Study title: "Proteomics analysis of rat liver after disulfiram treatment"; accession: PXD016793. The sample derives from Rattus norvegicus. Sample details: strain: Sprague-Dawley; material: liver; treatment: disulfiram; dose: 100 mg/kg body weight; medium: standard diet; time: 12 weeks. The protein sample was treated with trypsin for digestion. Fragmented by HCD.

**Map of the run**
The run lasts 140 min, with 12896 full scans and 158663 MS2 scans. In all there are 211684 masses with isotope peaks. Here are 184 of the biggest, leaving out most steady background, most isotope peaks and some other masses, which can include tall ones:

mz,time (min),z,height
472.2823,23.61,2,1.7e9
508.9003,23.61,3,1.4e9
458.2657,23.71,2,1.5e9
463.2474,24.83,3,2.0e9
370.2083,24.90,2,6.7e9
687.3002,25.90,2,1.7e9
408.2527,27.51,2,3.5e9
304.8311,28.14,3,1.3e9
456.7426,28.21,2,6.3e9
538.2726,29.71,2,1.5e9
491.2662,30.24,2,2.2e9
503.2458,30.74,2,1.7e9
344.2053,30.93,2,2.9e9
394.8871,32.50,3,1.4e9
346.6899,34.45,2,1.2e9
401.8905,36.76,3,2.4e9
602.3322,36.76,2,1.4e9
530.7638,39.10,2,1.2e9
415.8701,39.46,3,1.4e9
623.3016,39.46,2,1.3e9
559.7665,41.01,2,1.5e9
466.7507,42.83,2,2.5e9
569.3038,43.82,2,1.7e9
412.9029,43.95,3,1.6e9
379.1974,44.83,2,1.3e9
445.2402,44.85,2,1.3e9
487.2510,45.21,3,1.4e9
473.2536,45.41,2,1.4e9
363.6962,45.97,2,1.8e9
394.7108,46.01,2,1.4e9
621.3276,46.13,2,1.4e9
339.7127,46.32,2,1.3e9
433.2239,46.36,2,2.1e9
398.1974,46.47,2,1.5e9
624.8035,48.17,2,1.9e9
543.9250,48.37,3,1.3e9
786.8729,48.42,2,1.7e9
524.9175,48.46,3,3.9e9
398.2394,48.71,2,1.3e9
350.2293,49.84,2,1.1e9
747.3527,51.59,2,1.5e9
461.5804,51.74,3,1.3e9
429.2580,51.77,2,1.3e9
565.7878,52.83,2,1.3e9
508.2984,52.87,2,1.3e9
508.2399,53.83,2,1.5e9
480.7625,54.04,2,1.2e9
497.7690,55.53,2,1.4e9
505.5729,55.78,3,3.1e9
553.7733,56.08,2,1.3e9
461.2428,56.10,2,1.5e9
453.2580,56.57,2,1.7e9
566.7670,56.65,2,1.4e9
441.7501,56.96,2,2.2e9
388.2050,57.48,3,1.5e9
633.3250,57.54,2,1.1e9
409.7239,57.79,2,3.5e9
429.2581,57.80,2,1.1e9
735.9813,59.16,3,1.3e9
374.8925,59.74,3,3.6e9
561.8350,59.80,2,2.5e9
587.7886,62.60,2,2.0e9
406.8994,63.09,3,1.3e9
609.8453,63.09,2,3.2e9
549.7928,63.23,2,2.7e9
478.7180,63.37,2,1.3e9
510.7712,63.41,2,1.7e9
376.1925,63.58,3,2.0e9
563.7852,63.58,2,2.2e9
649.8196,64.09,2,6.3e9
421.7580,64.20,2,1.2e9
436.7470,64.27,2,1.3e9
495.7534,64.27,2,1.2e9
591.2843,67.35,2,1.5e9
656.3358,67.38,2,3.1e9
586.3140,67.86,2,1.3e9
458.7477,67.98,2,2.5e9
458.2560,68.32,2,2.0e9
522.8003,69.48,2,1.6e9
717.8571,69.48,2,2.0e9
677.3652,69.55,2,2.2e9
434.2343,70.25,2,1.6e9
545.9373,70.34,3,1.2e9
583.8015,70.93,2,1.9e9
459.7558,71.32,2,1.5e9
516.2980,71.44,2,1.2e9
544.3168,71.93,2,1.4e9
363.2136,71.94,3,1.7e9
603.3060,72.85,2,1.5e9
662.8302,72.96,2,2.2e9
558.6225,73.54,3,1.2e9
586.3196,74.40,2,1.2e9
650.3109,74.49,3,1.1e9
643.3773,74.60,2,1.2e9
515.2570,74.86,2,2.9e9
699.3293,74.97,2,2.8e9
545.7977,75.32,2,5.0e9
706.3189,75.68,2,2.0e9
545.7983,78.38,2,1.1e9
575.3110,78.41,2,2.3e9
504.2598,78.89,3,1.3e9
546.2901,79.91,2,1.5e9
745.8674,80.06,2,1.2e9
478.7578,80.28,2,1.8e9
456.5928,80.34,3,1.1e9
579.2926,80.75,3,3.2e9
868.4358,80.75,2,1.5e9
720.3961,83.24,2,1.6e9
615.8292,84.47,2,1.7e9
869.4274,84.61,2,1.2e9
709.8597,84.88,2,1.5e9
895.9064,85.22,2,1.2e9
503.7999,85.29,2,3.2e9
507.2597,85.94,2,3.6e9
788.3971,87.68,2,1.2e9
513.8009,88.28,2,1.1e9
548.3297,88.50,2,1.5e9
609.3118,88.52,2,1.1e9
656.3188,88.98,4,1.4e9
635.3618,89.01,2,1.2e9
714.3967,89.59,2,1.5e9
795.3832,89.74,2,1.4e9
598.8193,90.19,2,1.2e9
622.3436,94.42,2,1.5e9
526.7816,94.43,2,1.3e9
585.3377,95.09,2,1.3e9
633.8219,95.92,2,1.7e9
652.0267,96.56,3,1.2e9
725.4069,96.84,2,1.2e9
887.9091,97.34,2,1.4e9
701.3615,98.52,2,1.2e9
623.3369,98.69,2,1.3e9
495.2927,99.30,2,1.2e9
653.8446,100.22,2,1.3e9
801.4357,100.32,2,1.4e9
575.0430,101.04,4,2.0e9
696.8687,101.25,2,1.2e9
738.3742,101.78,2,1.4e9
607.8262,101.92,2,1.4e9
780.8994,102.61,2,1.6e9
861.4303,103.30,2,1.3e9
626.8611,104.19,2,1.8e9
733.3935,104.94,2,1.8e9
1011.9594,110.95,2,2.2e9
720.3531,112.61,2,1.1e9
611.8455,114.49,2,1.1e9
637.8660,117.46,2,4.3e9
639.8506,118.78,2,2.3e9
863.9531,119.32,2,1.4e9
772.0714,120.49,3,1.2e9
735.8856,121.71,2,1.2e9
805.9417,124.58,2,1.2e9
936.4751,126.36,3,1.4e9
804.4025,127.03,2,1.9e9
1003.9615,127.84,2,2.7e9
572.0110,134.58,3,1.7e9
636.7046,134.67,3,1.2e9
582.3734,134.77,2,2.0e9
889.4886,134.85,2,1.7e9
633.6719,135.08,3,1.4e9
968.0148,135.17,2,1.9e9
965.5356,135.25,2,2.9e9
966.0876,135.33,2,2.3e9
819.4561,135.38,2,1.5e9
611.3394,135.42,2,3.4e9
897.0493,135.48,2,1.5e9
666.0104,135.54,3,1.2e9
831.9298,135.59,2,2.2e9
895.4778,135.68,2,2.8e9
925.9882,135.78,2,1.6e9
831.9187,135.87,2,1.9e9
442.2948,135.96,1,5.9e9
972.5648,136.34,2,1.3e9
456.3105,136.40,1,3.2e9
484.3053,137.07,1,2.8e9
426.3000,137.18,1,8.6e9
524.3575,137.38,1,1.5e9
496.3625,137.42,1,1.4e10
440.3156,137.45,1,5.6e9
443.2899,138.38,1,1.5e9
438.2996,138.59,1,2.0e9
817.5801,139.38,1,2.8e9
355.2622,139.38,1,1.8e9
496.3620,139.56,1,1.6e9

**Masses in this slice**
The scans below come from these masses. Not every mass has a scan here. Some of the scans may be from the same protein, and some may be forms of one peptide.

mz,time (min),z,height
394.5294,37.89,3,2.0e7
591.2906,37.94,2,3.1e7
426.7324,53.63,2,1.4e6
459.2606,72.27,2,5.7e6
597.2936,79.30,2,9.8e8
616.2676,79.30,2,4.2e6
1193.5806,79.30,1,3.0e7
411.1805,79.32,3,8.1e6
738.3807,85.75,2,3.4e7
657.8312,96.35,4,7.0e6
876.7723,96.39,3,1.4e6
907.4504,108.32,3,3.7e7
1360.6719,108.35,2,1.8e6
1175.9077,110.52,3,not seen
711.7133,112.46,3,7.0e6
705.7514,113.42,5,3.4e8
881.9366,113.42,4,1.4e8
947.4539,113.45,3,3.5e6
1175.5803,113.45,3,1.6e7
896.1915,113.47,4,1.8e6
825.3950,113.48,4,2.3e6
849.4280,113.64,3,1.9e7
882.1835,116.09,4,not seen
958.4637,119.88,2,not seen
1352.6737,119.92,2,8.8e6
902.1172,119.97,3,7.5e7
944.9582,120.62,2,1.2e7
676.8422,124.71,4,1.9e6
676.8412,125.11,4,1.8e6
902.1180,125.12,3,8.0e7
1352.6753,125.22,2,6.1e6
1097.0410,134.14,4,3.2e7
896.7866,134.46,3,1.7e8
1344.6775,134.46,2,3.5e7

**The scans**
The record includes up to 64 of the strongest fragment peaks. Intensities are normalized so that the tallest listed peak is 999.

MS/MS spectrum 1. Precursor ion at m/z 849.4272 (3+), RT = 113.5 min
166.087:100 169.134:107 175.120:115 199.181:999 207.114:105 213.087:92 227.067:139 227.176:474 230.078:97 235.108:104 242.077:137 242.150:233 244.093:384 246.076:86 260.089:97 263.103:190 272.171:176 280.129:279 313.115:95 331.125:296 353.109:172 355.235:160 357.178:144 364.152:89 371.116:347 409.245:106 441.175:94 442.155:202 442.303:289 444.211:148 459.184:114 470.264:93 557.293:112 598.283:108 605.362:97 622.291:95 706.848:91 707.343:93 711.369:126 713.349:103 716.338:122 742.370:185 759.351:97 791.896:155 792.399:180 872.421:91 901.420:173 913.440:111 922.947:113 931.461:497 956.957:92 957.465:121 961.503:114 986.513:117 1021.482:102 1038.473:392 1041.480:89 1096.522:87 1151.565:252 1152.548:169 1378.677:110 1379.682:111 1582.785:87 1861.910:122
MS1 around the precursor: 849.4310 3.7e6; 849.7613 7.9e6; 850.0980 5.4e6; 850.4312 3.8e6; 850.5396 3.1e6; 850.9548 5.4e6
Ranking:
1. LLQDSGAPDGTLNIIHGQHEAVNF: 99%
Protein: Methylmalonate-semialdehyde/malonate-semialdehyde dehydrogenase [acylating], mitochondrial (Aldh6a1, Q02253)
Matched peaks: 166.087 (y1 +F), 280.129 (y2 +N), 716.338 (y6), 901.420 (y8 +GQ), 1038.473 (y9 +H), 1151.565 (y10 +I), 1378.677 (y12 +NI), 1861.910 (y17), 931.461 (y17^2), 1096.522 (y21^2), 227.176 (b2 +LL), 355.235 (b3 +Q), 470.264 (b4 +D), 557.293 (b5 +S), 263.103 (y2-NH3), 922.947 (y17-NH3^2), 199.181 (a2), 242.077 (DSG-H2O internal), 260.089 (DSG internal), 313.115 (QDS-H2O internal), 331.125 (QDS internal), 357.178 (LQD internal), 444.211 (LQDS internal), 598.283 (PDGTLN internal), 1379.682 (y12+i)

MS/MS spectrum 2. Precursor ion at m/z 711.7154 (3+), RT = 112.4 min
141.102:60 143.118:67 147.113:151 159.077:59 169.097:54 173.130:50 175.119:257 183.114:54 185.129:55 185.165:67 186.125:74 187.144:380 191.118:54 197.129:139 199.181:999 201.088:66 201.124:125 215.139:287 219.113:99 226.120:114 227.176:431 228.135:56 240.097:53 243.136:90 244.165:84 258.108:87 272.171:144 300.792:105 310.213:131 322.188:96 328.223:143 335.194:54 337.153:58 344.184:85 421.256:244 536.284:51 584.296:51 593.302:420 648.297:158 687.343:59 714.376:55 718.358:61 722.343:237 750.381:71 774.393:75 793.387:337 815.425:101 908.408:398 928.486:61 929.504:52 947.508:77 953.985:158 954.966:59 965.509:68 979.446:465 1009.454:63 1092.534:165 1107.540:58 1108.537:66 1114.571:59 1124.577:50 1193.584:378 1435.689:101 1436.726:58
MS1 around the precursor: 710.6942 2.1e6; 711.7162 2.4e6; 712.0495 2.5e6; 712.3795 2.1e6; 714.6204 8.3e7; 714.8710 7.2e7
Ranking:
1. LITLEQGK(cam)TLADAEGDVFR: 70%
Protein: Methylmalonate-semialdehyde/malonate-semialdehyde dehydrogenase [acylating], mitochondrial (Aldh6a1, Q02253), if the peptide is right
Matched peaks: 175.119 (y1 +R), 322.188 (y2 +F), 421.256 (y3 +V), 536.284 (y4 +D), 593.302 (y5 +G), 722.343 (y6 +E), 793.387 (y7 +A), 908.408 (y8 +D), 979.446 (y9 +A), 1092.534 (y10 +L), 1193.584 (y11 +T), 718.358 (y13^2 +GK(cam)), 953.985 (y17^2), 227.176 (b2 +LI), 328.223 (b3 +T), 310.213 (b3-H2O), 199.181 (a2), 185.129 (LA internal), 187.144 (IT-CO internal), 197.129 (IT-H2O internal), 201.088 (AE internal), 215.139 (IT internal), 240.097 (EQ-H2O internal), 243.136 (LE internal), 258.108 (EQ internal), 344.184 (TLE internal)

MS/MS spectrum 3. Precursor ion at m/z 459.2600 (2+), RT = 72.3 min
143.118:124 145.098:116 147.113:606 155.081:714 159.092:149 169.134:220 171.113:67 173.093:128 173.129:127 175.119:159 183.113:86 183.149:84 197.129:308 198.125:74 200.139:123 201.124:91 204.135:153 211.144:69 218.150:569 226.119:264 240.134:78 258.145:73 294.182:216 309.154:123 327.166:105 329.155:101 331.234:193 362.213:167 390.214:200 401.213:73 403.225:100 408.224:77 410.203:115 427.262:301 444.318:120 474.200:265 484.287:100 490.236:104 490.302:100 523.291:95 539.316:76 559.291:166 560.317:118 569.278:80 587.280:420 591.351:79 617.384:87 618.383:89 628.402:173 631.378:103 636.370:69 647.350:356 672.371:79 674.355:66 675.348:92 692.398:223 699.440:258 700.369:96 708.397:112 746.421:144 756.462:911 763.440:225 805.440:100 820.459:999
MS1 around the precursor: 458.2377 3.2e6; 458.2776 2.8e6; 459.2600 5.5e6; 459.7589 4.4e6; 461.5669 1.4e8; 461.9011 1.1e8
Ranking:
1. PGATM(ox)LLAK: 99%
Protein: Methylmalonate-semialdehyde/malonate-semialdehyde dehydrogenase [acylating], mitochondrial (Aldh6a1, Q02253)
Matched peaks: 147.113 (y1 +K), 218.150 (y2 +A), 331.234 (y3 +L), 444.318 (y4 +L), 591.351 (y5 +M(ox)), 692.398 (y6 +T), 763.440 (y7 +A), 820.459 (y8 +G), 155.081 (b2 +PG), 226.119 (b3 +A), 327.166 (b4 +T), 474.200 (b5 +M(ox)), 587.280 (b6 +L), 700.369 (b7 +L), 200.139 (y2-H2O), 201.124 (y2-NH3), 628.402 (y6-CH4SO), 699.440 (y7-CH4SO), 756.462 (y8-CH4SO), 309.154 (b4-H2O), 410.203 (b5-CH4SO), 523.291 (b6-CH4SO), 569.278 (b6-H2O), 636.370 (b7-CH4SO), 198.125 (a3), 559.291 (a6), 672.371 (a7), 427.262 (prec-CH4SO^2), 145.098 (AT-CO internal), 173.093 (AT internal)

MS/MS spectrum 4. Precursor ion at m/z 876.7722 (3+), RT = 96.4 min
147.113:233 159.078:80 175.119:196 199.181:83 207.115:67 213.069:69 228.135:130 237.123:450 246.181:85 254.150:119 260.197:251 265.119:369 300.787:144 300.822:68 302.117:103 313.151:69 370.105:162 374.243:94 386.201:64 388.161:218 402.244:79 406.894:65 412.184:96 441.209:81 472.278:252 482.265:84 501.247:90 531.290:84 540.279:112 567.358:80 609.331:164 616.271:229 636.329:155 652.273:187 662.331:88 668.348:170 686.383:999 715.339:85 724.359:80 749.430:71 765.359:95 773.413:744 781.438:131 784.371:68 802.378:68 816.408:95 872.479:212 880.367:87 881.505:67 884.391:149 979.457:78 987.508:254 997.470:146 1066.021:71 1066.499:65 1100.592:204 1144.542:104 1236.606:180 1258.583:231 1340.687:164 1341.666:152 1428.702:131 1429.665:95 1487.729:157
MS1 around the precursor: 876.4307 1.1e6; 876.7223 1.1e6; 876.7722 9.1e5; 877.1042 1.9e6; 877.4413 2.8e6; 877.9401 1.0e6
Ranking:
1. GTLNIIHGQHEAVNFIC(cam)DHPDIK: 99%
Protein: Methylmalonate-semialdehyde/malonate-semialdehyde dehydrogenase [acylating], mitochondrial (Aldh6a1, Q02253)
Matched peaks: 147.113 (y1 +K), 260.197 (y2 +I), 472.278 (y4 +PD), 609.331 (y5 +H), 724.359 (y6 +D), 884.391 (y7 +C(cam)), 997.470 (y8 +I), 1144.542 (y9 +F), 1258.583 (y10 +N), 1428.702 (y12 +AV), 159.078 (b2 +GT), 386.201 (b4 +LN), 749.430 (b7 +IIH), 636.329 (b12^2), 816.408 (b15^2 +VNF), 979.457 (y8-H2O), 254.150 (b3-H2O), 482.265 (b5-NH3)

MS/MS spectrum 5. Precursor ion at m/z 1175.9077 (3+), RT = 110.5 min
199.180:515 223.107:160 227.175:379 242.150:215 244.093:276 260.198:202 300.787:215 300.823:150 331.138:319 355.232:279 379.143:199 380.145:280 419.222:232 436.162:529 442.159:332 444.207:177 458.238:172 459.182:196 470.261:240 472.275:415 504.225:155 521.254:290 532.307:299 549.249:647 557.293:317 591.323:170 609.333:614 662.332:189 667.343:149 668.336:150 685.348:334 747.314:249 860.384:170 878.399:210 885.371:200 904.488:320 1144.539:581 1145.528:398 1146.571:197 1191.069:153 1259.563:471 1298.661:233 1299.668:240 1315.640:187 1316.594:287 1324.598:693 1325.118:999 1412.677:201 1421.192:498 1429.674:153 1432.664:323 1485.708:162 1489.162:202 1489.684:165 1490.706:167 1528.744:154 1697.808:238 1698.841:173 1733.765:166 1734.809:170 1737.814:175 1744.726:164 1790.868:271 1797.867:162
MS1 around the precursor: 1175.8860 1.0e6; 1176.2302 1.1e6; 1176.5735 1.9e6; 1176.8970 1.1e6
Compared with scan 4, this peptide measures about 897.41 Da heavier. Shared peaks include that scan's y2, y4, y5 and y9.
Ranking:
1. LLQDSGAPDGTLNIIHGQHEAVN(deam)FIC(cam)DHPDIK: 80%
Protein: Methylmalonate-semialdehyde/malonate-semialdehyde dehydrogenase [acylating], mitochondrial (Aldh6a1, Q02253), if the peptide is right
Matched peaks: 260.198 (y2 +IK), 472.275 (y4 +PD), 609.333 (y5 +H), 1144.539 (y9), 1259.563 (y10 +N(deam)), 1429.674 (y12 +AV), 1421.192 (y25^2), 1528.744 (y28^2 +SGA), 227.175 (b2 +LL), 355.232 (b3 +Q), 470.261 (b4 +D), 557.293 (b5 +S), 685.348 (b7 +GA), 591.323 (y5-H2O), 1697.808 (y31-H2O^2), 667.343 (b7-H2O), 199.180 (a2), 444.207 (LQDS internal)

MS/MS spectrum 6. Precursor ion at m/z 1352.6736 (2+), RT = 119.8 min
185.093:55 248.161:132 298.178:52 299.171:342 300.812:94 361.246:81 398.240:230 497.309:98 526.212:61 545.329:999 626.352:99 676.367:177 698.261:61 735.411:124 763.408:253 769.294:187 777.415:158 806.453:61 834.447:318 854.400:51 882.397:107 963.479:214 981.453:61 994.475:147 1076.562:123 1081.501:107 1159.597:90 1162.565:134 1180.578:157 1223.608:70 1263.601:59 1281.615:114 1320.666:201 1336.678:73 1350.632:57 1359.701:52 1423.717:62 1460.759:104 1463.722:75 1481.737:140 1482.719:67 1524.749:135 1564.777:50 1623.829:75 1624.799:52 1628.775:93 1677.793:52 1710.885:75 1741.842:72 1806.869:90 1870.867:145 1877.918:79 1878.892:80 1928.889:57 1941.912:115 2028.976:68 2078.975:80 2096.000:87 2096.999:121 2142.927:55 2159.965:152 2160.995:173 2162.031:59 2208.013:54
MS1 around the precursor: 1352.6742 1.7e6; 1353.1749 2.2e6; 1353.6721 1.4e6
Ranking:
1. GLQVVEHAC(cam)SVTSLM(ox)LGETMPSITK: 99%
Protein: Methylmalonate-semialdehyde/malonate-semialdehyde dehydrogenase [acylating], mitochondrial (Aldh6a1, Q02253)
Matched peaks: 248.161 (y2 +TK), 361.246 (y3 +I), 545.329 (y5 +PS), 676.367 (y6 +M), 777.415 (y7 +T), 963.479 (y9 +GE), 1076.562 (y10 +L), 1223.608 (y11 +M(ox)), 1336.678 (y12 +L), 1423.717 (y13 +S), 1524.749 (y14 +T), 1623.829 (y15 +V), 1710.885 (y16 +S), 1870.867 (y17 +C(cam)), 1941.912 (y18 +A), 2078.975 (y19 +H), 2208.013 (y20 +E), 299.171 (b3 +GLQ), 398.240 (b4 +V), 497.309 (b5 +V), 626.352 (b6 +E), 763.408 (b7 +H), 834.447 (b8 +A), 994.475 (b9 +C(cam)), 1081.501 (b10 +S), 1180.578 (b11 +V), 1281.615 (b12 +T), 1481.737 (b14 +SL), 1628.775 (b15 +M(ox)), 1741.842 (b16 +L), 2028.976 (b19 +GET), 1159.597 (y11-CH4SO), 1460.759 (y14-CH4SO), 1877.918 (y18-CH4SO), 1162.565 (b11-H2O), 1263.601 (b12-H2O), 1350.632 (b13-H2O), 1463.722 (b14-H2O), 1564.777 (b15-CH4SO), 2096.000 (b20-CH4SO), 735.411 (a7), 806.453 (a8), 1320.666 (prec-CH4SO^2), 185.093 (PS internal), 298.178 (PSI internal), 2096.999 (b20-CH4SO+i)

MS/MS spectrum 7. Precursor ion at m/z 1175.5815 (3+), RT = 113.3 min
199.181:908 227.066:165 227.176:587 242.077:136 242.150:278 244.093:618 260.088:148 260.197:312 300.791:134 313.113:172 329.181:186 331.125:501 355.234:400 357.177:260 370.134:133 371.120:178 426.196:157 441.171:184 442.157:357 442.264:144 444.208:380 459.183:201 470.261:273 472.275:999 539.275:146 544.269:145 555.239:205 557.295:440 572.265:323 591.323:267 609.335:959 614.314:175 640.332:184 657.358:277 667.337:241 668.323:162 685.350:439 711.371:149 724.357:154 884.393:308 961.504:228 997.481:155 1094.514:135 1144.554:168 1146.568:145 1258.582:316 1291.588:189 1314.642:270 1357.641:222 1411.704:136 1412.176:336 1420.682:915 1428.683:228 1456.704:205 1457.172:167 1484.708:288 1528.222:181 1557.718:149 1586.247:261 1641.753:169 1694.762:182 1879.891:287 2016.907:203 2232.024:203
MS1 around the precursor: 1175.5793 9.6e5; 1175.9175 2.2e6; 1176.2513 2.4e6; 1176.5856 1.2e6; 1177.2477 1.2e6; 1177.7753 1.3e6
Compared with scan 4, the neutral mass is about 896.43 Da heavier. The peaks in common include that scan's y4, y5, y6, y7, y8, y9, y10 and y12.
Ranking:
1. LLQDSGAPDGTLNIIHGQHEAVNFIC(cam)DHPDIK: 99%
Protein: Methylmalonate-semialdehyde/malonate-semialdehyde dehydrogenase [acylating], mitochondrial (Aldh6a1, Q02253)
Matched peaks: 260.197 (y2 +IK), 472.275 (y4 +PD), 609.335 (y5 +H), 724.357 (y6 +D), 884.393 (y7 +C(cam)), 997.481 (y8 +I), 1144.554 (y9 +F), 1258.582 (y10 +N), 1357.641 (y11 +V), 1428.683 (y12 +A), 1557.718 (y13 +E), 1694.762 (y14 +H), 1879.891 (y16 +GQ), 2016.907 (y17 +H), 1314.642 (y23^2), 1420.682 (y25^2 +PD), 1484.708 (y27^2 +GA), 1528.222 (y28^2 +S), 227.176 (b2 +LL), 355.234 (b3 +Q), 470.261 (b4 +D), 557.295 (b5 +S), 614.314 (b6 +G), 685.350 (b7 +A), 591.323 (y5-H2O), 1411.704 (y25-H2O^2), 1412.176 (y25-NH3^2), 539.275 (b5-H2O), 667.337 (b7-H2O), 668.323 (b7-NH3), 199.181 (a2), 442.264 (a4), 657.358 (a7), 242.077 (DSG-H2O internal), 242.150 (LQ internal), 244.093 (QD internal), 260.088 (DSG internal), 313.113 (QDS-H2O internal), 329.181 (TLN internal), 331.125 (QDS internal), 357.177 (LQD internal), 444.208 (LQDS internal)

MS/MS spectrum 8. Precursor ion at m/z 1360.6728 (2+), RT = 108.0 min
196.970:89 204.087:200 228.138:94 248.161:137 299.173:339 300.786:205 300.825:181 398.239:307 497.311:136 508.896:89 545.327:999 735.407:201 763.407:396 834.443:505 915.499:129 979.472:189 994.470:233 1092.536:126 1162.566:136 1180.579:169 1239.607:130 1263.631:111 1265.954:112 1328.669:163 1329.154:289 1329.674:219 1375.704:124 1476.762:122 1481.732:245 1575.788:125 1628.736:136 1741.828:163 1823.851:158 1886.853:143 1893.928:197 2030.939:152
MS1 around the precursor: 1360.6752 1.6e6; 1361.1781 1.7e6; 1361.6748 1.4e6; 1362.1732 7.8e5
Against scan 6, this peptide measures about 16.00 Da heavier. The peaks in common include scan 6's b7, b8, b9, b11, b14, b16, y2 and y5. Shifted by that mass: scan 6's y9 to 979.472, y11 to 1239.607.
Ranking:
1. GLQVVEHAC(cam)SVTSLM(ox)LGETM(ox)PSITK: 90%
Protein: Methylmalonate-semialdehyde/malonate-semialdehyde dehydrogenase [acylating], mitochondrial (Aldh6a1, Q02253)
Matched peaks: 248.161 (y2 +TK), 545.327 (y5 +PSI), 979.472 (y9), 1239.607 (y11 +M(ox)L), 299.173 (b3 +GLQ), 398.239 (b4 +V), 497.311 (b5 +V), 763.407 (b7 +EH), 834.443 (b8 +A), 994.470 (b9 +C(cam)), 1180.579 (b11 +SV), 1481.732 (b14 +TSL), 1741.828 (b16 +M(ox)L), 1375.704 (y13-CH4SO), 1476.762 (y14-CH4SO), 1893.928 (y18-CH4SO), 1162.566 (b11-H2O), 1263.631 (b12-H2O), 735.407 (a7), 1328.669 (prec-CH4SO^2)

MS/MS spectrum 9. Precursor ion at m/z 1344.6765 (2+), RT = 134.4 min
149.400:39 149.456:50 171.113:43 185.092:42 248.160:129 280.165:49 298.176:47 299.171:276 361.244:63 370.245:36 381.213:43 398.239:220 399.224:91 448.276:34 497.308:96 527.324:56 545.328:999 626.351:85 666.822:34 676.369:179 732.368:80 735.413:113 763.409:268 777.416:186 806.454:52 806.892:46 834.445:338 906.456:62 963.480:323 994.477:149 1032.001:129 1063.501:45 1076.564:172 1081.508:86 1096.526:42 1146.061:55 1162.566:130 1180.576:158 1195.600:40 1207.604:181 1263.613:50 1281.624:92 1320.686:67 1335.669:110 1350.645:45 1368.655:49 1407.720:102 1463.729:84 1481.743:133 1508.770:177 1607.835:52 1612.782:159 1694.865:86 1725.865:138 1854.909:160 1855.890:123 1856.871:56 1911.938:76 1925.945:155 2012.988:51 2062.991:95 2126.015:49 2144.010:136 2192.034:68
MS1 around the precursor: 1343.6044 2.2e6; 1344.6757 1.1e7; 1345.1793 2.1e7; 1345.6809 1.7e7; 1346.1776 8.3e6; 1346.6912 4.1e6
Against scan 6, the neutral mass is about 15.99 Da lighter. Recurring here: scan 6's b14, y2, y3, y5, y6, y7, y9 and y10. Moved by the same mass: that scan's b15 to 1612.782, b16 to 1725.865, b19 to 2012.988, y11 to 1207.604, y12 to 1320.686.
Ranking:
1. GLQVVEHAC(cam)SVTSLMLGETMPSITK: 99%
Protein: Methylmalonate-semialdehyde/malonate-semialdehyde dehydrogenase [acylating], mitochondrial (Aldh6a1, Q02253)
Matched peaks: 248.160 (y2 +TK), 361.244 (y3 +I), 448.276 (y4 +S), 545.328 (y5 +P), 676.369 (y6 +M), 777.416 (y7 +T), 906.456 (y8 +E), 963.480 (y9 +G), 1076.564 (y10 +L), 1207.604 (y11 +M), 1320.686 (y12 +L), 1407.720 (y13 +S), 1508.770 (y14 +T), 1607.835 (y15 +V), 1694.865 (y16 +S), 1854.909 (y17 +C(cam)), 1925.945 (y18 +A), 2062.991 (y19 +H), 1032.001 (y19^2), 2192.034 (y20 +E), 1096.526 (y20^2), 1146.061 (y21^2 +V), 1195.600 (y22^2 +V), 171.113 (b2 +GL), 299.171 (b3 +Q), 398.239 (b4 +V), 497.308 (b5 +V), 626.351 (b6 +E), 763.409 (b7 +H), 834.445 (b8 +A), 994.477 (b9 +C(cam)), 1081.508 (b10 +S), 1180.576 (b11 +V), 1281.624 (b12 +T), 1368.655 (b13 +S), 1481.743 (b14 +L), 1612.782 (b15 +M), 806.892 (b15^2), 1725.865 (b16 +L), 1911.938 (b18 +GE), 2012.988 (b19 +T), 2144.010 (b20 +M), 527.324 (y5-H2O), 381.213 (b4-NH3), 1063.501 (b10-H2O), 1162.566 (b11-H2O), 1263.613 (b12-H2O), 1350.645 (b13-H2O), 1463.729 (b14-H2O), 732.368 (b14-H2O^2), 2126.015 (b20-H2O), 370.245 (a4), 735.413 (a7), 806.454 (a8), 1335.669 (prec-H2O^2), 185.092 (PS internal), 280.165 (PSI-H2O internal), 298.176 (PSI internal), 399.224 (PSIT internal)

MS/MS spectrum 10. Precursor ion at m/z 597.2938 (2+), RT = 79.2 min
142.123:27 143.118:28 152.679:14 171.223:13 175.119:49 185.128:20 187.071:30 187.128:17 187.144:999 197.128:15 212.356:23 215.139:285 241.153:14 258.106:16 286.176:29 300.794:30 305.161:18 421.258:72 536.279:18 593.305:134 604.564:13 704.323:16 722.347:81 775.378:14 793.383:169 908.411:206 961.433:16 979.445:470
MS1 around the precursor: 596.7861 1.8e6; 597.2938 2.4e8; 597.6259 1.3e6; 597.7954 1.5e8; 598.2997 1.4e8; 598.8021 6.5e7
Ranking:
1. TLADAEGDVFR: 99%
Protein: Methylmalonate-semialdehyde/malonate-semialdehyde dehydrogenase [acylating], mitochondrial (Aldh6a1, Q02253)
Matched peaks: 175.119 (y1 +R), 421.258 (y3 +VF), 536.279 (y4 +D), 593.305 (y5 +G), 722.347 (y6 +E), 793.383 (y7 +A), 908.411 (y8 +D), 979.445 (y9 +A), 215.139 (b2 +TL), 286.176 (b3 +A), 305.161 (y2-NH3), 775.378 (y7-H2O), 961.433 (y9-H2O), 197.128 (b2-H2O), 187.144 (a2), 185.128 (LA internal), 187.071 (AD internal)

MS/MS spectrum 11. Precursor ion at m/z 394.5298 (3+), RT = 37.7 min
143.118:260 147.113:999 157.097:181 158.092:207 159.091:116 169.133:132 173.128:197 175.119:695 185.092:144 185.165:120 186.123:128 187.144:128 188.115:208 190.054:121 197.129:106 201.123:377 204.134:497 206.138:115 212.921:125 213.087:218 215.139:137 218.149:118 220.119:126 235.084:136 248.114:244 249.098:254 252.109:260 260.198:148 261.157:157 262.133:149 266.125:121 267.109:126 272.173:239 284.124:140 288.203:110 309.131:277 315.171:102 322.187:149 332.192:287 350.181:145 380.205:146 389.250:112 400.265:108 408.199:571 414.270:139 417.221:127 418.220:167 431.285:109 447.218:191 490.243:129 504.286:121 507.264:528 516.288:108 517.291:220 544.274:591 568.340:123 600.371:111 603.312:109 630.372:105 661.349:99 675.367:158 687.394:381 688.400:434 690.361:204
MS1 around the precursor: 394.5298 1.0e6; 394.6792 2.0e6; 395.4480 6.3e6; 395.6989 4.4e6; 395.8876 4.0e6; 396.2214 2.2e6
Ranking:
1. NHGVVMPDANK: 99%
Protein: Methylmalonate-semialdehyde/malonate-semialdehyde dehydrogenase [acylating], mitochondrial (Aldh6a1, Q02253)
Matched peaks: 147.113 (y1 +K), 261.157 (y2 +N), 332.192 (y3 +A), 447.218 (y4 +D), 544.274 (y5 +P), 252.109 (b2 +NH), 309.131 (b3 +G), 408.199 (b4 +V), 507.264 (b5 +V), 315.171 (y3-NH3), 235.084 (b2-NH3), 490.243 (b5-NH3), 380.205 (a4), 284.124 (PDA internal)

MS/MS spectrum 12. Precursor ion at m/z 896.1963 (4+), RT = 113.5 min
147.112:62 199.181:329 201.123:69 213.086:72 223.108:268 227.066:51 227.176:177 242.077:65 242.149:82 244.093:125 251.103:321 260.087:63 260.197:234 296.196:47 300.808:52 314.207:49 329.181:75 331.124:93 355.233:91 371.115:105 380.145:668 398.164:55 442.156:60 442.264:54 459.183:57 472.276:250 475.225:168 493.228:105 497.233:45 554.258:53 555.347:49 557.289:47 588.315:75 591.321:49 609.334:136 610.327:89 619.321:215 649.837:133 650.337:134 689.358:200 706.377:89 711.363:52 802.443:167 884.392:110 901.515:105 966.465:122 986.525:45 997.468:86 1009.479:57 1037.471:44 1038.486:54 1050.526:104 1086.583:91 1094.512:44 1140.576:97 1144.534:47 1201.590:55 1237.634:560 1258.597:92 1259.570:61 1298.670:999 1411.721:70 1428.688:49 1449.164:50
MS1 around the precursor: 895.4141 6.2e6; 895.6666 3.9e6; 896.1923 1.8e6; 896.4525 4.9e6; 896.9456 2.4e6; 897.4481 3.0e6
Ranking:
1. LLQDSGAPDGTLNIIHGQH(cam)EAVNFIC(cam)DHPDIK: 15%
2. LLQDSGAPDGTLNIIH(cam)GQHEAVNFIC(cam)DHPDIK: 15%
Same sequence; the site is what is uncertain.
Protein: Methylmalonate-semialdehyde/malonate-semialdehyde dehydrogenase [acylating], mitochondrial (Aldh6a1, Q02253), if the peptide is right
Matched peaks, assuming the first: 147.112 (y1 +K), 260.197 (y2 +I), 472.276 (y4 +PD), 609.334 (y5 +H), 884.392 (y7 +C(cam)D), 997.468 (y8 +I), 1144.534 (y9 +F), 1258.597 (y10 +N), 1428.688 (y12 +AV), 1037.471 (y17^2), 966.465 (y25^3), 227.176 (b2 +LL), 355.233 (b3 +Q), 557.289 (b5 +DS), 591.321 (y5-H2O), 1038.486 (b11-NH3), 199.181 (a2), 242.077 (DSG-H2O internal), 260.087 (DSG internal), 329.181 (TLN internal), 331.124 (QDS internal), 442.264 (TLNI internal)

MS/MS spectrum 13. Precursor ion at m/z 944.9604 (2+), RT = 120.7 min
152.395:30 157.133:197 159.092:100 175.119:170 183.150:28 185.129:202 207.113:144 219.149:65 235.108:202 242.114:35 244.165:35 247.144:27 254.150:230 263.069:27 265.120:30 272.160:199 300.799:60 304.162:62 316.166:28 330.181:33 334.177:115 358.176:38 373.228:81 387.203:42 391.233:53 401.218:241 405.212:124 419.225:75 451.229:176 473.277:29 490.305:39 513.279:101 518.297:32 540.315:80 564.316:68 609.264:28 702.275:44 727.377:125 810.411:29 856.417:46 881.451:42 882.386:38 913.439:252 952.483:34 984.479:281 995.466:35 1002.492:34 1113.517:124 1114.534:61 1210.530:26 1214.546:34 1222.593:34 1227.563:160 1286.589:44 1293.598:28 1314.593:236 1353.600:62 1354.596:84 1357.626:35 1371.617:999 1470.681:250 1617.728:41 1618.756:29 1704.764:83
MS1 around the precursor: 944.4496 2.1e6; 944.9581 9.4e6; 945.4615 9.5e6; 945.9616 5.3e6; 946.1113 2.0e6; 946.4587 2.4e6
Ranking:
1. AISFVGSNQ(deam)AGEYIFER: 95%
Protein: Methylmalonate-semialdehyde/malonate-semialdehyde dehydrogenase [acylating], mitochondrial (Aldh6a1, Q02253)
Matched peaks: 175.119 (y1 +R), 304.162 (y2 +E), 451.229 (y3 +F), 564.316 (y4 +I), 727.377 (y5 +Y), 856.417 (y6 +E), 913.439 (y7 +G), 984.479 (y8 +A), 1113.517 (y9 +Q(deam)), 1227.563 (y10 +N), 1314.593 (y11 +S), 1371.617 (y12 +G), 1470.681 (y13 +V), 185.129 (b2 +AI), 272.160 (b3 +S), 419.225 (b4 +F), 518.297 (b5 +V), 1210.530 (y10-NH3), 1353.600 (y12-H2O), 1354.596 (y12-NH3), 254.150 (b3-H2O), 401.218 (b4-H2O), 157.133 (a2), 244.165 (a3), 391.233 (a4), 490.305 (a5), 207.113 (SF-CO internal), 219.149 (FV-CO internal), 235.108 (SF internal), 247.144 (FV internal), 316.166 (SFV-H2O internal), 334.177 (SFV internal)

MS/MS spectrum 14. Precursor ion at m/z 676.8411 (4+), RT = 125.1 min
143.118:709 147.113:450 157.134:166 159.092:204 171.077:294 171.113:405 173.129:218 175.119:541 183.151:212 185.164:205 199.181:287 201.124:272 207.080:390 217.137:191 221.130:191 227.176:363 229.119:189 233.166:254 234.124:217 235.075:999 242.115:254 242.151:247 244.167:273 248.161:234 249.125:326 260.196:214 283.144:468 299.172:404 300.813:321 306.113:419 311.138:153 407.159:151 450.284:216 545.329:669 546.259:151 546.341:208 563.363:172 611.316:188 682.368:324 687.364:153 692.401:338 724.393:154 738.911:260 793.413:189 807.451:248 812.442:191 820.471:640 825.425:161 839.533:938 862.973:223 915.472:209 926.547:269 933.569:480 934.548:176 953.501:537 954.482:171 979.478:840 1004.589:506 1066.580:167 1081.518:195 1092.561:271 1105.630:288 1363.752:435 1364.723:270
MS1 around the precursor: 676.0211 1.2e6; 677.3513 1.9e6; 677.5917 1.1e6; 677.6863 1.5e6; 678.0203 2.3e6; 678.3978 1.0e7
The same neutral mass as scan 6, in a different charge state, but 5 min later. A modification may sit on another residue here, which would move the fragments between the two sites. The peaks in common include scan 6's b3, b10, y2 and y5.
Ranking:
1. GLQVVEHAC(cam)SVTSLMLGETM(ox)PSITK: 90%
Protein: Methylmalonate-semialdehyde/malonate-semialdehyde dehydrogenase [acylating], mitochondrial (Aldh6a1, Q02253)
Matched peaks: 147.113 (y1 +K), 248.161 (y2 +T), 545.329 (y5 +PSI), 793.413 (y7 +TM(ox)), 979.478 (y9 +GE), 1092.561 (y10 +L), 171.113 (b2 +GL), 299.172 (b3 +Q), 1081.518 (b10), 143.118 (a2)

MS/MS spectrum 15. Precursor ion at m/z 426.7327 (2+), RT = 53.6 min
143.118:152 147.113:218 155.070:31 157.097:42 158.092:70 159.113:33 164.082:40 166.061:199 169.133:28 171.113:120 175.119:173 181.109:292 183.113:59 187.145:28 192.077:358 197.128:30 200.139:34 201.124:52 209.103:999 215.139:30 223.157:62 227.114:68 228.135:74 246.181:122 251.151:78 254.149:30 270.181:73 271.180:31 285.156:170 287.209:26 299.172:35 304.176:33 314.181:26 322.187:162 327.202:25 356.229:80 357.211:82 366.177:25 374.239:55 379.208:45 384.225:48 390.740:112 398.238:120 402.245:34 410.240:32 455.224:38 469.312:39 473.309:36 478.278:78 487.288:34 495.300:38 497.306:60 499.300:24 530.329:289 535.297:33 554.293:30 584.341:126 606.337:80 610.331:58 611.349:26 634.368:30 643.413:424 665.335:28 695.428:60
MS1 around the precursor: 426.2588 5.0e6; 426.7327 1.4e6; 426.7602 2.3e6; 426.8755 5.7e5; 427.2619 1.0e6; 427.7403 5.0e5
Relative to scan 9, this peptide measures about 1835.89 Da lighter. The peaks in common include that scan's b2, b3, b4 and b5.
Ranking:
1. GLQVVEHA: 55%
Protein: Methylmalonate-semialdehyde/malonate-semialdehyde dehydrogenase [acylating], mitochondrial (Aldh6a1, Q02253), if the peptide is right
Matched peaks: 227.114 (y2 +HA), 455.224 (y4 +VE), 554.293 (y5 +V), 171.113 (b2 +GL), 299.172 (b3 +Q), 398.238 (b4 +V), 497.306 (b5 +V), 209.103 (y2-H2O), 143.118 (a2), 469.312 (a5)

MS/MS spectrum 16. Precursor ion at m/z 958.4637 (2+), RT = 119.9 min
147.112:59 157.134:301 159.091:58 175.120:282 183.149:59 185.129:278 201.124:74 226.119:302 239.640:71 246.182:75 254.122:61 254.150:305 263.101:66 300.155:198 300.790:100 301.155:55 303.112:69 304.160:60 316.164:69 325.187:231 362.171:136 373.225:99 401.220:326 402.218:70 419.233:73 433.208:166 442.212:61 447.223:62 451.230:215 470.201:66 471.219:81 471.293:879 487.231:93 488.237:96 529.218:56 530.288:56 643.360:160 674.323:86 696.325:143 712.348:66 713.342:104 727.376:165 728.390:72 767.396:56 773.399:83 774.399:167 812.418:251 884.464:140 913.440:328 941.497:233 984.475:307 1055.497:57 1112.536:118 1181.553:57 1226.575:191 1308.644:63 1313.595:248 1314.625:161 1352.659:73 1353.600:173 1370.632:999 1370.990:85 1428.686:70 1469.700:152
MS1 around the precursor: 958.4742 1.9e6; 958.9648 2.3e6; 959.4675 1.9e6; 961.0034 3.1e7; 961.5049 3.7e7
Against scan 13, this peptide measures about 27.01 Da heavier. Shared peaks include that scan's b2, y1, y2, y3, y5, y7 and y8.
Ranking:
1. AIS(fo)FVGSNQAGEYIFER: 75%
2. (fo)-AISFVGSNQAGEYIFER: 10%
Same sequence; the site is what is uncertain.
Protein: Methylmalonate-semialdehyde/malonate-semialdehyde dehydrogenase [acylating], mitochondrial (Aldh6a1, Q02253)
Matched peaks, assuming the first: 175.120 (y1 +R), 304.160 (y2 +E), 451.230 (y3 +F), 727.376 (y5 +YI), 913.440 (y7 +GE), 984.475 (y8 +A), 1112.536 (y9 +Q), 1226.575 (y10 +N), 1370.632 (y12 +GS), 1469.700 (y13 +V), 185.129 (b2 +AI), 300.155 (b3 +S(fo)), 447.223 (b4 +F), 1353.600 (y12-NH3), 157.134 (a2), 263.101 (S(fo)F internal), 362.171 (S(fo)FV internal)

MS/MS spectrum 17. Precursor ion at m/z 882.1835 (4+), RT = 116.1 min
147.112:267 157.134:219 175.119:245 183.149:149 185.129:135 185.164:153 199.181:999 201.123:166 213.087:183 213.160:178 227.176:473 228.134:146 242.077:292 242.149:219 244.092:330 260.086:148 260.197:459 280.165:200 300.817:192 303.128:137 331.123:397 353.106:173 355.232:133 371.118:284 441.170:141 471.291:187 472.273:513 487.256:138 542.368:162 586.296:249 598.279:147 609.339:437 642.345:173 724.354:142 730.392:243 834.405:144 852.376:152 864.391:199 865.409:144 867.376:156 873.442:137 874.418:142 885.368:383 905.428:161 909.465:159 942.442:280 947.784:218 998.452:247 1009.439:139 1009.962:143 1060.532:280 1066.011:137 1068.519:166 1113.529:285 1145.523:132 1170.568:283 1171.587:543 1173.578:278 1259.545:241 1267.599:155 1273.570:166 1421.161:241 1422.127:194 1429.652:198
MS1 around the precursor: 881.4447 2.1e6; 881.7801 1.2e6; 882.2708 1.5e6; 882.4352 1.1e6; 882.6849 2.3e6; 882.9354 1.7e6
Ranking: unknown

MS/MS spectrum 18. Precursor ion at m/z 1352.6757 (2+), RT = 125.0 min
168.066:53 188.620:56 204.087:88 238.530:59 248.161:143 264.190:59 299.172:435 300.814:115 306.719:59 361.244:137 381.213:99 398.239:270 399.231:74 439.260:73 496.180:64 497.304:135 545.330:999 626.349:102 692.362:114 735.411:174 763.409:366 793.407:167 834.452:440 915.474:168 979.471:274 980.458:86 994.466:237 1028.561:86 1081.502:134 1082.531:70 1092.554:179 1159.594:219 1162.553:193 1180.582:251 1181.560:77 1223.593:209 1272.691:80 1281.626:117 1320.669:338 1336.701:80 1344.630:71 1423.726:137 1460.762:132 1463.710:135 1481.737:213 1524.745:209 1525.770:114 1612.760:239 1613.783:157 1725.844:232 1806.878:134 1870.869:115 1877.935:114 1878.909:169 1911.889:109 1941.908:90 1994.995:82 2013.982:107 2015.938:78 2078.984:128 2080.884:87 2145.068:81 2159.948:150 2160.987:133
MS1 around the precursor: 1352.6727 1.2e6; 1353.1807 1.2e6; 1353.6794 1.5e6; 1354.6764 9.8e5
The same neutral mass as scan 14, in a different charge state and at about the same time. Recurring here: scan 14's b3, b10, y2, y5, y7, y9 and y10.
Ranking:
1. GLQVVEHAC(cam)SVTSLMLGETM(ox)PSITK: 99%
Protein: Methylmalonate-semialdehyde/malonate-semialdehyde dehydrogenase [acylating], mitochondrial (Aldh6a1, Q02253)
Matched peaks: 248.161 (y2 +TK), 361.244 (y3 +I), 545.330 (y5 +PS), 692.362 (y6 +M(ox)), 793.407 (y7 +T), 979.471 (y9 +GE), 1092.554 (y10 +L), 1223.593 (y11 +M), 1336.701 (y12 +L), 1423.726 (y13 +S), 1524.745 (y14 +T), 1870.869 (y17 +C(cam)SV), 1941.908 (y18 +A), 2078.984 (y19 +H), 299.172 (b3 +GLQ), 398.239 (b4 +V), 497.304 (b5 +V), 626.349 (b6 +E), 763.409 (b7 +H), 834.452 (b8 +A), 994.466 (b9 +C(cam)), 1081.502 (b10 +S), 1180.582 (b11 +V), 1281.626 (b12 +T), 1481.737 (b14 +SL), 1612.760 (b15 +M), 1725.844 (b16 +L), 915.474 (y9-CH4SO), 1028.561 (y10-CH4SO), 1159.594 (y11-CH4SO), 1460.762 (y14-CH4SO), 1877.935 (y18-CH4SO), 381.213 (b4-NH3), 1162.553 (b11-H2O), 1463.710 (b14-H2O), 1994.995 (b19-H2O), 735.411 (a7), 1320.669 (prec-CH4SO^2)

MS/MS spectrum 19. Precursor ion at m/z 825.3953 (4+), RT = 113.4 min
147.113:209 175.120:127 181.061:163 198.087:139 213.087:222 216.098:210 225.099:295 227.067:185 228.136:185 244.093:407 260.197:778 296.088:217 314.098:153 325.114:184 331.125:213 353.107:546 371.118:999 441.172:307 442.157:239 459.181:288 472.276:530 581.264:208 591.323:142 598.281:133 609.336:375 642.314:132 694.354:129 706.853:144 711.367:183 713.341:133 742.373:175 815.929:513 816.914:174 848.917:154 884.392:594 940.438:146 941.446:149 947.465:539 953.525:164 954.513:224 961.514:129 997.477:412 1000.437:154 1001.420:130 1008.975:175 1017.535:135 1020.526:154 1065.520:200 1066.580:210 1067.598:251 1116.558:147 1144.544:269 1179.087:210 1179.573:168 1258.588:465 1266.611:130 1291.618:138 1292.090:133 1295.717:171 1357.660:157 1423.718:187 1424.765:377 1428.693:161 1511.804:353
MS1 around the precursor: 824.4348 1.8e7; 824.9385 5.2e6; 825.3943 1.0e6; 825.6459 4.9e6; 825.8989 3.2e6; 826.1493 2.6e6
Relative to scan 7, the neutral mass is about 226.17 Da lighter. The two peak together, so the shorter may have broken off the longer in the ion source. Recurring here: scan 7's y4, y5, y7, y8, y9, y10, y11 and y12. Moved by the same mass: scan 7's b4 to 244.093 (b2 here), b5 to 331.125 (b3 here), b7 to 459.181 (b5 here).
Ranking:
1. QDSGAPDGTLNIIHGQHEAVNFIC(cam)DHPDIK: 99%
Protein: Methylmalonate-semialdehyde/malonate-semialdehyde dehydrogenase [acylating], mitochondrial (Aldh6a1, Q02253)
Matched peaks: 147.113 (y1 +K), 260.197 (y2 +I), 472.276 (y4 +PD), 609.336 (y5 +H), 884.392 (y7 +C(cam)D), 997.477 (y8 +I), 1144.544 (y9 +F), 1258.588 (y10 +N), 1357.660 (y11 +V), 1428.693 (y12 +A), 940.438 (y16^2), 1008.975 (y17^2 +H), 1065.520 (y18^2 +I), 947.465 (y25^3), 244.093 (b2 +QD), 331.125 (b3 +S), 459.181 (b5 +GA), 591.323 (y5-H2O), 227.067 (b2-NH3), 314.098 (b3-NH3), 371.118 (b4-NH3), 441.172 (b5-H2O), 442.157 (b5-NH3), 216.098 (a2), 213.087 (PD internal), 228.136 (LN internal), 598.281 (PDGTLN internal)

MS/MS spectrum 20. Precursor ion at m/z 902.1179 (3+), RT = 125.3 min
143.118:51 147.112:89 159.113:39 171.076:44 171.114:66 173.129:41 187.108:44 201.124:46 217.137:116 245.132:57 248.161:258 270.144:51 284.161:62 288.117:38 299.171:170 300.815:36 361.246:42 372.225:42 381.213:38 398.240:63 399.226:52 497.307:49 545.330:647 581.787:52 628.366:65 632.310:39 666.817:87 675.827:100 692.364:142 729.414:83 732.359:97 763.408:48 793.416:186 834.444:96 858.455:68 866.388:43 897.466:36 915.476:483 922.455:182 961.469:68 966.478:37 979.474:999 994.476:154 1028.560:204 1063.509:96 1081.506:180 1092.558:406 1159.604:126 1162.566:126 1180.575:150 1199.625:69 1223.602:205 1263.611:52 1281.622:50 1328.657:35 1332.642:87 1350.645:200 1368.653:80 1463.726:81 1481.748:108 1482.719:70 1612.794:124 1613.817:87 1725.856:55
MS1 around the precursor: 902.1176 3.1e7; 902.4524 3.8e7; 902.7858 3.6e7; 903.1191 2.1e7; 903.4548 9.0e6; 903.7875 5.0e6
Same neutral mass as scan 6, at another charge, but 5 min later. A modification may sit on another residue here, which would move the fragments between the two sites. The peaks in common include scan 6's b10, b11, b12, b14, y2, y3, y5 and y11.
Ranking:
1. GLQVVEHAC(cam)SVTSLMLGETM(ox)PSITK: 99%
Protein: Methylmalonate-semialdehyde/malonate-semialdehyde dehydrogenase [acylating], mitochondrial (Aldh6a1, Q02253)
Matched peaks: 147.112 (y1 +K), 248.161 (y2 +T), 361.246 (y3 +I), 545.330 (y5 +PS), 692.364 (y6 +M(ox)), 793.416 (y7 +T), 922.455 (y8 +E), 979.474 (y9 +G), 1092.558 (y10 +L), 1223.602 (y11 +M), 171.114 (b2 +GL), 299.171 (b3 +Q), 398.240 (b4 +V), 497.307 (b5 +V), 763.408 (b7 +EH), 834.444 (b8 +A), 994.476 (b9 +C(cam)), 1081.506 (b10 +S), 1180.575 (b11 +V), 1281.622 (b12 +T), 1368.653 (b13 +S), 1481.748 (b14 +L), 1612.794 (b15 +M), 1725.856 (b16 +L), 628.366 (y6-CH4SO), 729.414 (y7-CH4SO), 858.455 (y8-CH4SO), 915.476 (y9-CH4SO), 961.469 (y9-H2O), 1028.560 (y10-CH4SO), 1159.604 (y11-CH4SO), 381.213 (b4-NH3), 1063.509 (b10-H2O), 1162.566 (b11-H2O), 581.787 (b11-H2O^2), 1263.611 (b12-H2O), 632.310 (b12-H2O^2), 1350.645 (b13-H2O), 675.827 (b13-H2O^2), 1463.726 (b14-H2O), 143.118 (a2), 966.478 (a9), 159.113 (SV-CO internal), 173.129 (VT-CO internal), 187.108 (SV internal), 201.124 (VT internal), 217.137 (LM-CO internal), 245.132 (LM internal), 288.117 (GET internal), 399.226 (PSIT internal)

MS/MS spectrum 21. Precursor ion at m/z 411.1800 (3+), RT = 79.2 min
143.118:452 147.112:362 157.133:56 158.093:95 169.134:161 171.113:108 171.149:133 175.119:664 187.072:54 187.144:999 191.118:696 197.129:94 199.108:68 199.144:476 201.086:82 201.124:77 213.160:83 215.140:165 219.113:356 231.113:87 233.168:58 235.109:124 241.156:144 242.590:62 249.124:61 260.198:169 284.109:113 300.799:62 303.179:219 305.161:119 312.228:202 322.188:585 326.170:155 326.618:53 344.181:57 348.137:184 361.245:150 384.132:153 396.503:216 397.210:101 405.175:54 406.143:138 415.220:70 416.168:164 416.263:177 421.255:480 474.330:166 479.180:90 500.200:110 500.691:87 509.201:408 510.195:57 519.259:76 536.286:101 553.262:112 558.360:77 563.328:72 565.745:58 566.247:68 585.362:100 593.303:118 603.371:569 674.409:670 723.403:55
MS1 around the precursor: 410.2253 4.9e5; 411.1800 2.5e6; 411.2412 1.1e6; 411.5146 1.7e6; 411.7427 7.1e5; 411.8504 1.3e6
Against scan 10, the neutral mass is about 37.95 Da heavier. Recurring here: that scan's b2, y1, y3, y4 and y5.
Ranking:
1. TLADAEGDVFR, carrying a calcium ion in place of two protons (+37.947 Da) at an undetermined site: 90%
Protein: Methylmalonate-semialdehyde/malonate-semialdehyde dehydrogenase [acylating], mitochondrial (Aldh6a1, Q02253)
Matched peaks: 175.119 (y1 +R), 322.188 (y2 +F), 421.255 (y3 +V), 536.286 (y4 +D), 593.303 (y5 +G), 416.168 (y7^2 +AE(ca)), 509.201 (y9^2 +AD), 565.745 (y10^2 +L), 215.140 (b2 +TL), 158.093 (y1-NH3), 305.161 (y2-NH3), 519.259 (y4-NH3), 500.200 (y9-H2O^2), 500.691 (y9-NH3^2), 197.129 (b2-H2O), 187.144 (a2), 405.175 (prec-H2O^3), 566.247 (y10^2+i)

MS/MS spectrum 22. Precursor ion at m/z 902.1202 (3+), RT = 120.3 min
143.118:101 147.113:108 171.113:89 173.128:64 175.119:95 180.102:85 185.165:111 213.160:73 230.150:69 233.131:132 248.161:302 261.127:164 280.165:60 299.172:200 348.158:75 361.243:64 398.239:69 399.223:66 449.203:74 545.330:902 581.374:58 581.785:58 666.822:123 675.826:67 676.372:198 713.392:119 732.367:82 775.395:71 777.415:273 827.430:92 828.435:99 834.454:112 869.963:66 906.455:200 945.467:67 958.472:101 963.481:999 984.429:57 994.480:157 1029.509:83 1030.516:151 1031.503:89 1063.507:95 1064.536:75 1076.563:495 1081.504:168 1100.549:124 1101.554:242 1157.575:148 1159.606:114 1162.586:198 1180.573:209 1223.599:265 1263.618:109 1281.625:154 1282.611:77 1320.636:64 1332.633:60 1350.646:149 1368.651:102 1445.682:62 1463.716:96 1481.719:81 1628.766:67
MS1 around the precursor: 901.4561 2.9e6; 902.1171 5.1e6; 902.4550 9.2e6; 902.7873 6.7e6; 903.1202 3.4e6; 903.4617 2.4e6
The same neutral mass as scan 18, at another charge, but 5 min earlier. A modification may sit on another residue here, which would move the fragments between the two sites. Recurring here: scan 18's b10, b11, b12, b14, y2, y3, y5 and y11.
Ranking:
1. GLQVVEHAC(cam)SVTSLM(ox)LGETMPSITK: 99%
Protein: Methylmalonate-semialdehyde/malonate-semialdehyde dehydrogenase [acylating], mitochondrial (Aldh6a1, Q02253)
Matched peaks: 147.113 (y1 +K), 248.161 (y2 +T), 361.243 (y3 +I), 545.330 (y5 +PS), 676.372 (y6 +M), 777.415 (y7 +T), 906.455 (y8 +E), 963.481 (y9 +G), 1076.563 (y10 +L), 1223.599 (y11 +M(ox)), 171.113 (b2 +GL), 299.172 (b3 +Q), 398.239 (b4 +V), 834.454 (b8), 994.480 (b9 +C(cam)), 1081.504 (b10 +S), 1180.573 (b11 +V), 1281.625 (b12 +T), 1368.651 (b13 +S), 1481.719 (b14 +L), 1628.766 (b15 +M(ox)), 230.150 (y2-H2O), 945.467 (y9-H2O), 1159.606 (y11-CH4SO), 1063.507 (b10-H2O), 581.785 (b11-H2O^2), 1263.618 (b12-H2O), 1350.646 (b13-H2O), 675.826 (b13-H2O^2), 1463.716 (b14-H2O), 732.367 (b14-H2O^2), 143.118 (a2), 233.131 (LM(ox)-CO internal), 261.127 (LM(ox) internal), 348.158 (SLM(ox) internal), 399.223 (PSIT internal), 449.203 (TSLM(ox) internal)

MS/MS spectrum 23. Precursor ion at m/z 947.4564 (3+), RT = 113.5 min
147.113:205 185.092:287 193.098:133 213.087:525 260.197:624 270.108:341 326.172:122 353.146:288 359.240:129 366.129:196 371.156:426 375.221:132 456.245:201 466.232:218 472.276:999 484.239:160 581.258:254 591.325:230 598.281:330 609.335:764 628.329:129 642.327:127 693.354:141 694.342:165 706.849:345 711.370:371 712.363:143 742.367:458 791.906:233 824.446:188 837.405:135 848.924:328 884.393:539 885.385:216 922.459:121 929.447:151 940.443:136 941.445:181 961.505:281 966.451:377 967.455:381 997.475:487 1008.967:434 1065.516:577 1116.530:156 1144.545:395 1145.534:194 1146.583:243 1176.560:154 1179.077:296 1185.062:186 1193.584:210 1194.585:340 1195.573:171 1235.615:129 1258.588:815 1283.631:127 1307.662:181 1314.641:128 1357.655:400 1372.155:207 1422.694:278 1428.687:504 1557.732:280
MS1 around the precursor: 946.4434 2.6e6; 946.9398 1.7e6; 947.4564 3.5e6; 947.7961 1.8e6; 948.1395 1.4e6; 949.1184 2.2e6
Relative to scan 4, the neutral mass is about 212.05 Da heavier. Recurring here: that scan's y2, y4, y5, y7, y8, y9, y10 and y12. Shifted by that mass, divided by the ion's charge: that scan's b12^2 to 742.367 (b14^2 here).
Ranking:
1. PDGTLNIIHGQHEAVNFIC(cam)DHPDIK: 90%
Protein: Methylmalonate-semialdehyde/malonate-semialdehyde dehydrogenase [acylating], mitochondrial (Aldh6a1, Q02253)
Matched peaks: 147.113 (y1 +K), 260.197 (y2 +I), 375.221 (y3 +D), 472.276 (y4 +P), 609.335 (y5 +H), 884.393 (y7 +C(cam)D), 997.475 (y8 +I), 1144.545 (y9 +F), 1258.588 (y10 +N), 1357.655 (y11 +V), 1428.687 (y12 +A), 1557.732 (y13 +E), 940.443 (y16^2 +GQH), 1008.967 (y17^2 +H), 1065.516 (y18^2 +I), 1179.077 (y20^2 +NI), 1235.615 (y21^2 +L), 1314.641 (y23^2 +GT), 1372.155 (y24^2 +D), 213.087 (b2 +PD), 270.108 (b3 +G), 371.156 (b4 +T), 484.239 (b5 +L), 598.281 (b6 +N), 711.370 (b7 +I), 824.446 (b8 +I), 961.505 (b9 +H), 1146.583 (b11 +GQ), 642.327 (b12^2 +H), 706.849 (b13^2 +E), 742.367 (b14^2 +A), 791.906 (b15^2 +V), 848.924 (b16^2 +N), 922.459 (b17^2 +F), 1116.530 (b20^2 +IC(cam)D), 1185.062 (b21^2 +H), 591.325 (y5-H2O), 353.146 (b4-H2O), 466.232 (b5-H2O), 581.258 (b6-NH3), 693.354 (b7-H2O), 694.342 (b7-NH3), 185.092 (a2), 456.245 (a5), 326.172 (PDI internal)

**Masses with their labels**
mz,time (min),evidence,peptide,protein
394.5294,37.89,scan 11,NHGVVMPDANK,Aldh6a1
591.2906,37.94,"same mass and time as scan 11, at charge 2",NHGVVMPDANK,Aldh6a1
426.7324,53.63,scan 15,GLQVVEHA (uncertain),"Aldh6a1, if the peptide is right"
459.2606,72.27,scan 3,PGATM(ox)LLAK,Aldh6a1
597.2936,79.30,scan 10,TLADAEGDVFR,Aldh6a1
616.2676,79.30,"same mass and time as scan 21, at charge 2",TLADAEGDVFR with a calcium ion in place of two protons (+37.947 Da); the site is not settled,Aldh6a1
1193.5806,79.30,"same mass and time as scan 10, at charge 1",TLADAEGDVFR,Aldh6a1
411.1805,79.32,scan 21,TLADAEGDVFR with a calcium ion in place of two protons (+37.947 Da) (unlocalised),Aldh6a1
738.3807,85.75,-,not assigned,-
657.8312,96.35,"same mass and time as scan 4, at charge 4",GTLNIIHGQHEAVNFIC(cam)DHPDIK,Aldh6a1
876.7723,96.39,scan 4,GTLNIIHGQHEAVNFIC(cam)DHPDIK,Aldh6a1
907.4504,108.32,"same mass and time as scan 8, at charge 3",GLQVVEHAC(cam)SVTSLM(ox)LGETM(ox)PSITK,Aldh6a1
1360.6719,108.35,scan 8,GLQVVEHAC(cam)SVTSLM(ox)LGETM(ox)PSITK,Aldh6a1
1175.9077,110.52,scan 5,LLQDSGAPDGTLNIIHGQHEAVN(deam)FIC(cam)DHPDIK (uncertain),"Aldh6a1, if the peptide is right"
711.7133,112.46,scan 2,LITLEQGK(cam)TLADAEGDVFR (uncertain),"Aldh6a1, if the peptide is right"
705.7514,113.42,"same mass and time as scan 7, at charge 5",LLQDSGAPDGTLNIIHGQHEAVNFIC(cam)DHPDIK,Aldh6a1
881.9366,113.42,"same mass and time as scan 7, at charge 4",LLQDSGAPDGTLNIIHGQHEAVNFIC(cam)DHPDIK,Aldh6a1
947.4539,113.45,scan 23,PDGTLNIIHGQHEAVNFIC(cam)DHPDIK,Aldh6a1
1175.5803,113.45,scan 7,LLQDSGAPDGTLNIIHGQHEAVNFIC(cam)DHPDIK,Aldh6a1
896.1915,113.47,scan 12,LLQDSGAPDGTLNIIHGQH(cam)EAVNFIC(cam)DHPDIK (only a guess),"Aldh6a1, if the peptide is right"
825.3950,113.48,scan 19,QDSGAPDGTLNIIHGQHEAVNFIC(cam)DHPDIK,Aldh6a1
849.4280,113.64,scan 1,LLQDSGAPDGTLNIIHGQHEAVNF,Aldh6a1
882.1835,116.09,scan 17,not assigned,-
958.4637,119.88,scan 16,AIS(fo)FVGSNQAGEYIFER (site uncertain),Aldh6a1
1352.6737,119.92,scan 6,GLQVVEHAC(cam)SVTSLM(ox)LGETMPSITK,Aldh6a1
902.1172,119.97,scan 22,GLQVVEHAC(cam)SVTSLM(ox)LGETMPSITK,Aldh6a1
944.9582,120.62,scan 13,AISFVGSNQ(deam)AGEYIFER,Aldh6a1
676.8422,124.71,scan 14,GLQVVEHAC(cam)SVTSLMLGETM(ox)PSITK,Aldh6a1
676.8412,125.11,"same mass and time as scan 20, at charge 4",GLQVVEHAC(cam)SVTSLMLGETM(ox)PSITK,Aldh6a1
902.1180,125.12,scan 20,GLQVVEHAC(cam)SVTSLMLGETM(ox)PSITK,Aldh6a1
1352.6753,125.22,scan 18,GLQVVEHAC(cam)SVTSLMLGETM(ox)PSITK,Aldh6a1
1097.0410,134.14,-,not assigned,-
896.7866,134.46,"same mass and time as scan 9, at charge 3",GLQVVEHAC(cam)SVTSLMLGETMPSITK,Aldh6a1
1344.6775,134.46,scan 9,GLQVVEHAC(cam)SVTSLMLGETMPSITK,Aldh6a1

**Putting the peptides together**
- Scans 1, 3, 4, 6, 7, 8, 9, 10, 11, 13, 14, 16, 18, 19, 20, 21, 22 and 23: 10 peptides of Methylmalonate-semialdehyde/malonate-semialdehyde dehydrogenase [acylating], mitochondrial (Aldh6a1, Q02253). These scans cover residues 130-165, 215-272 and 288-298 of its 535 residues. Scans 2, 5, 12 and 15 may belong here too.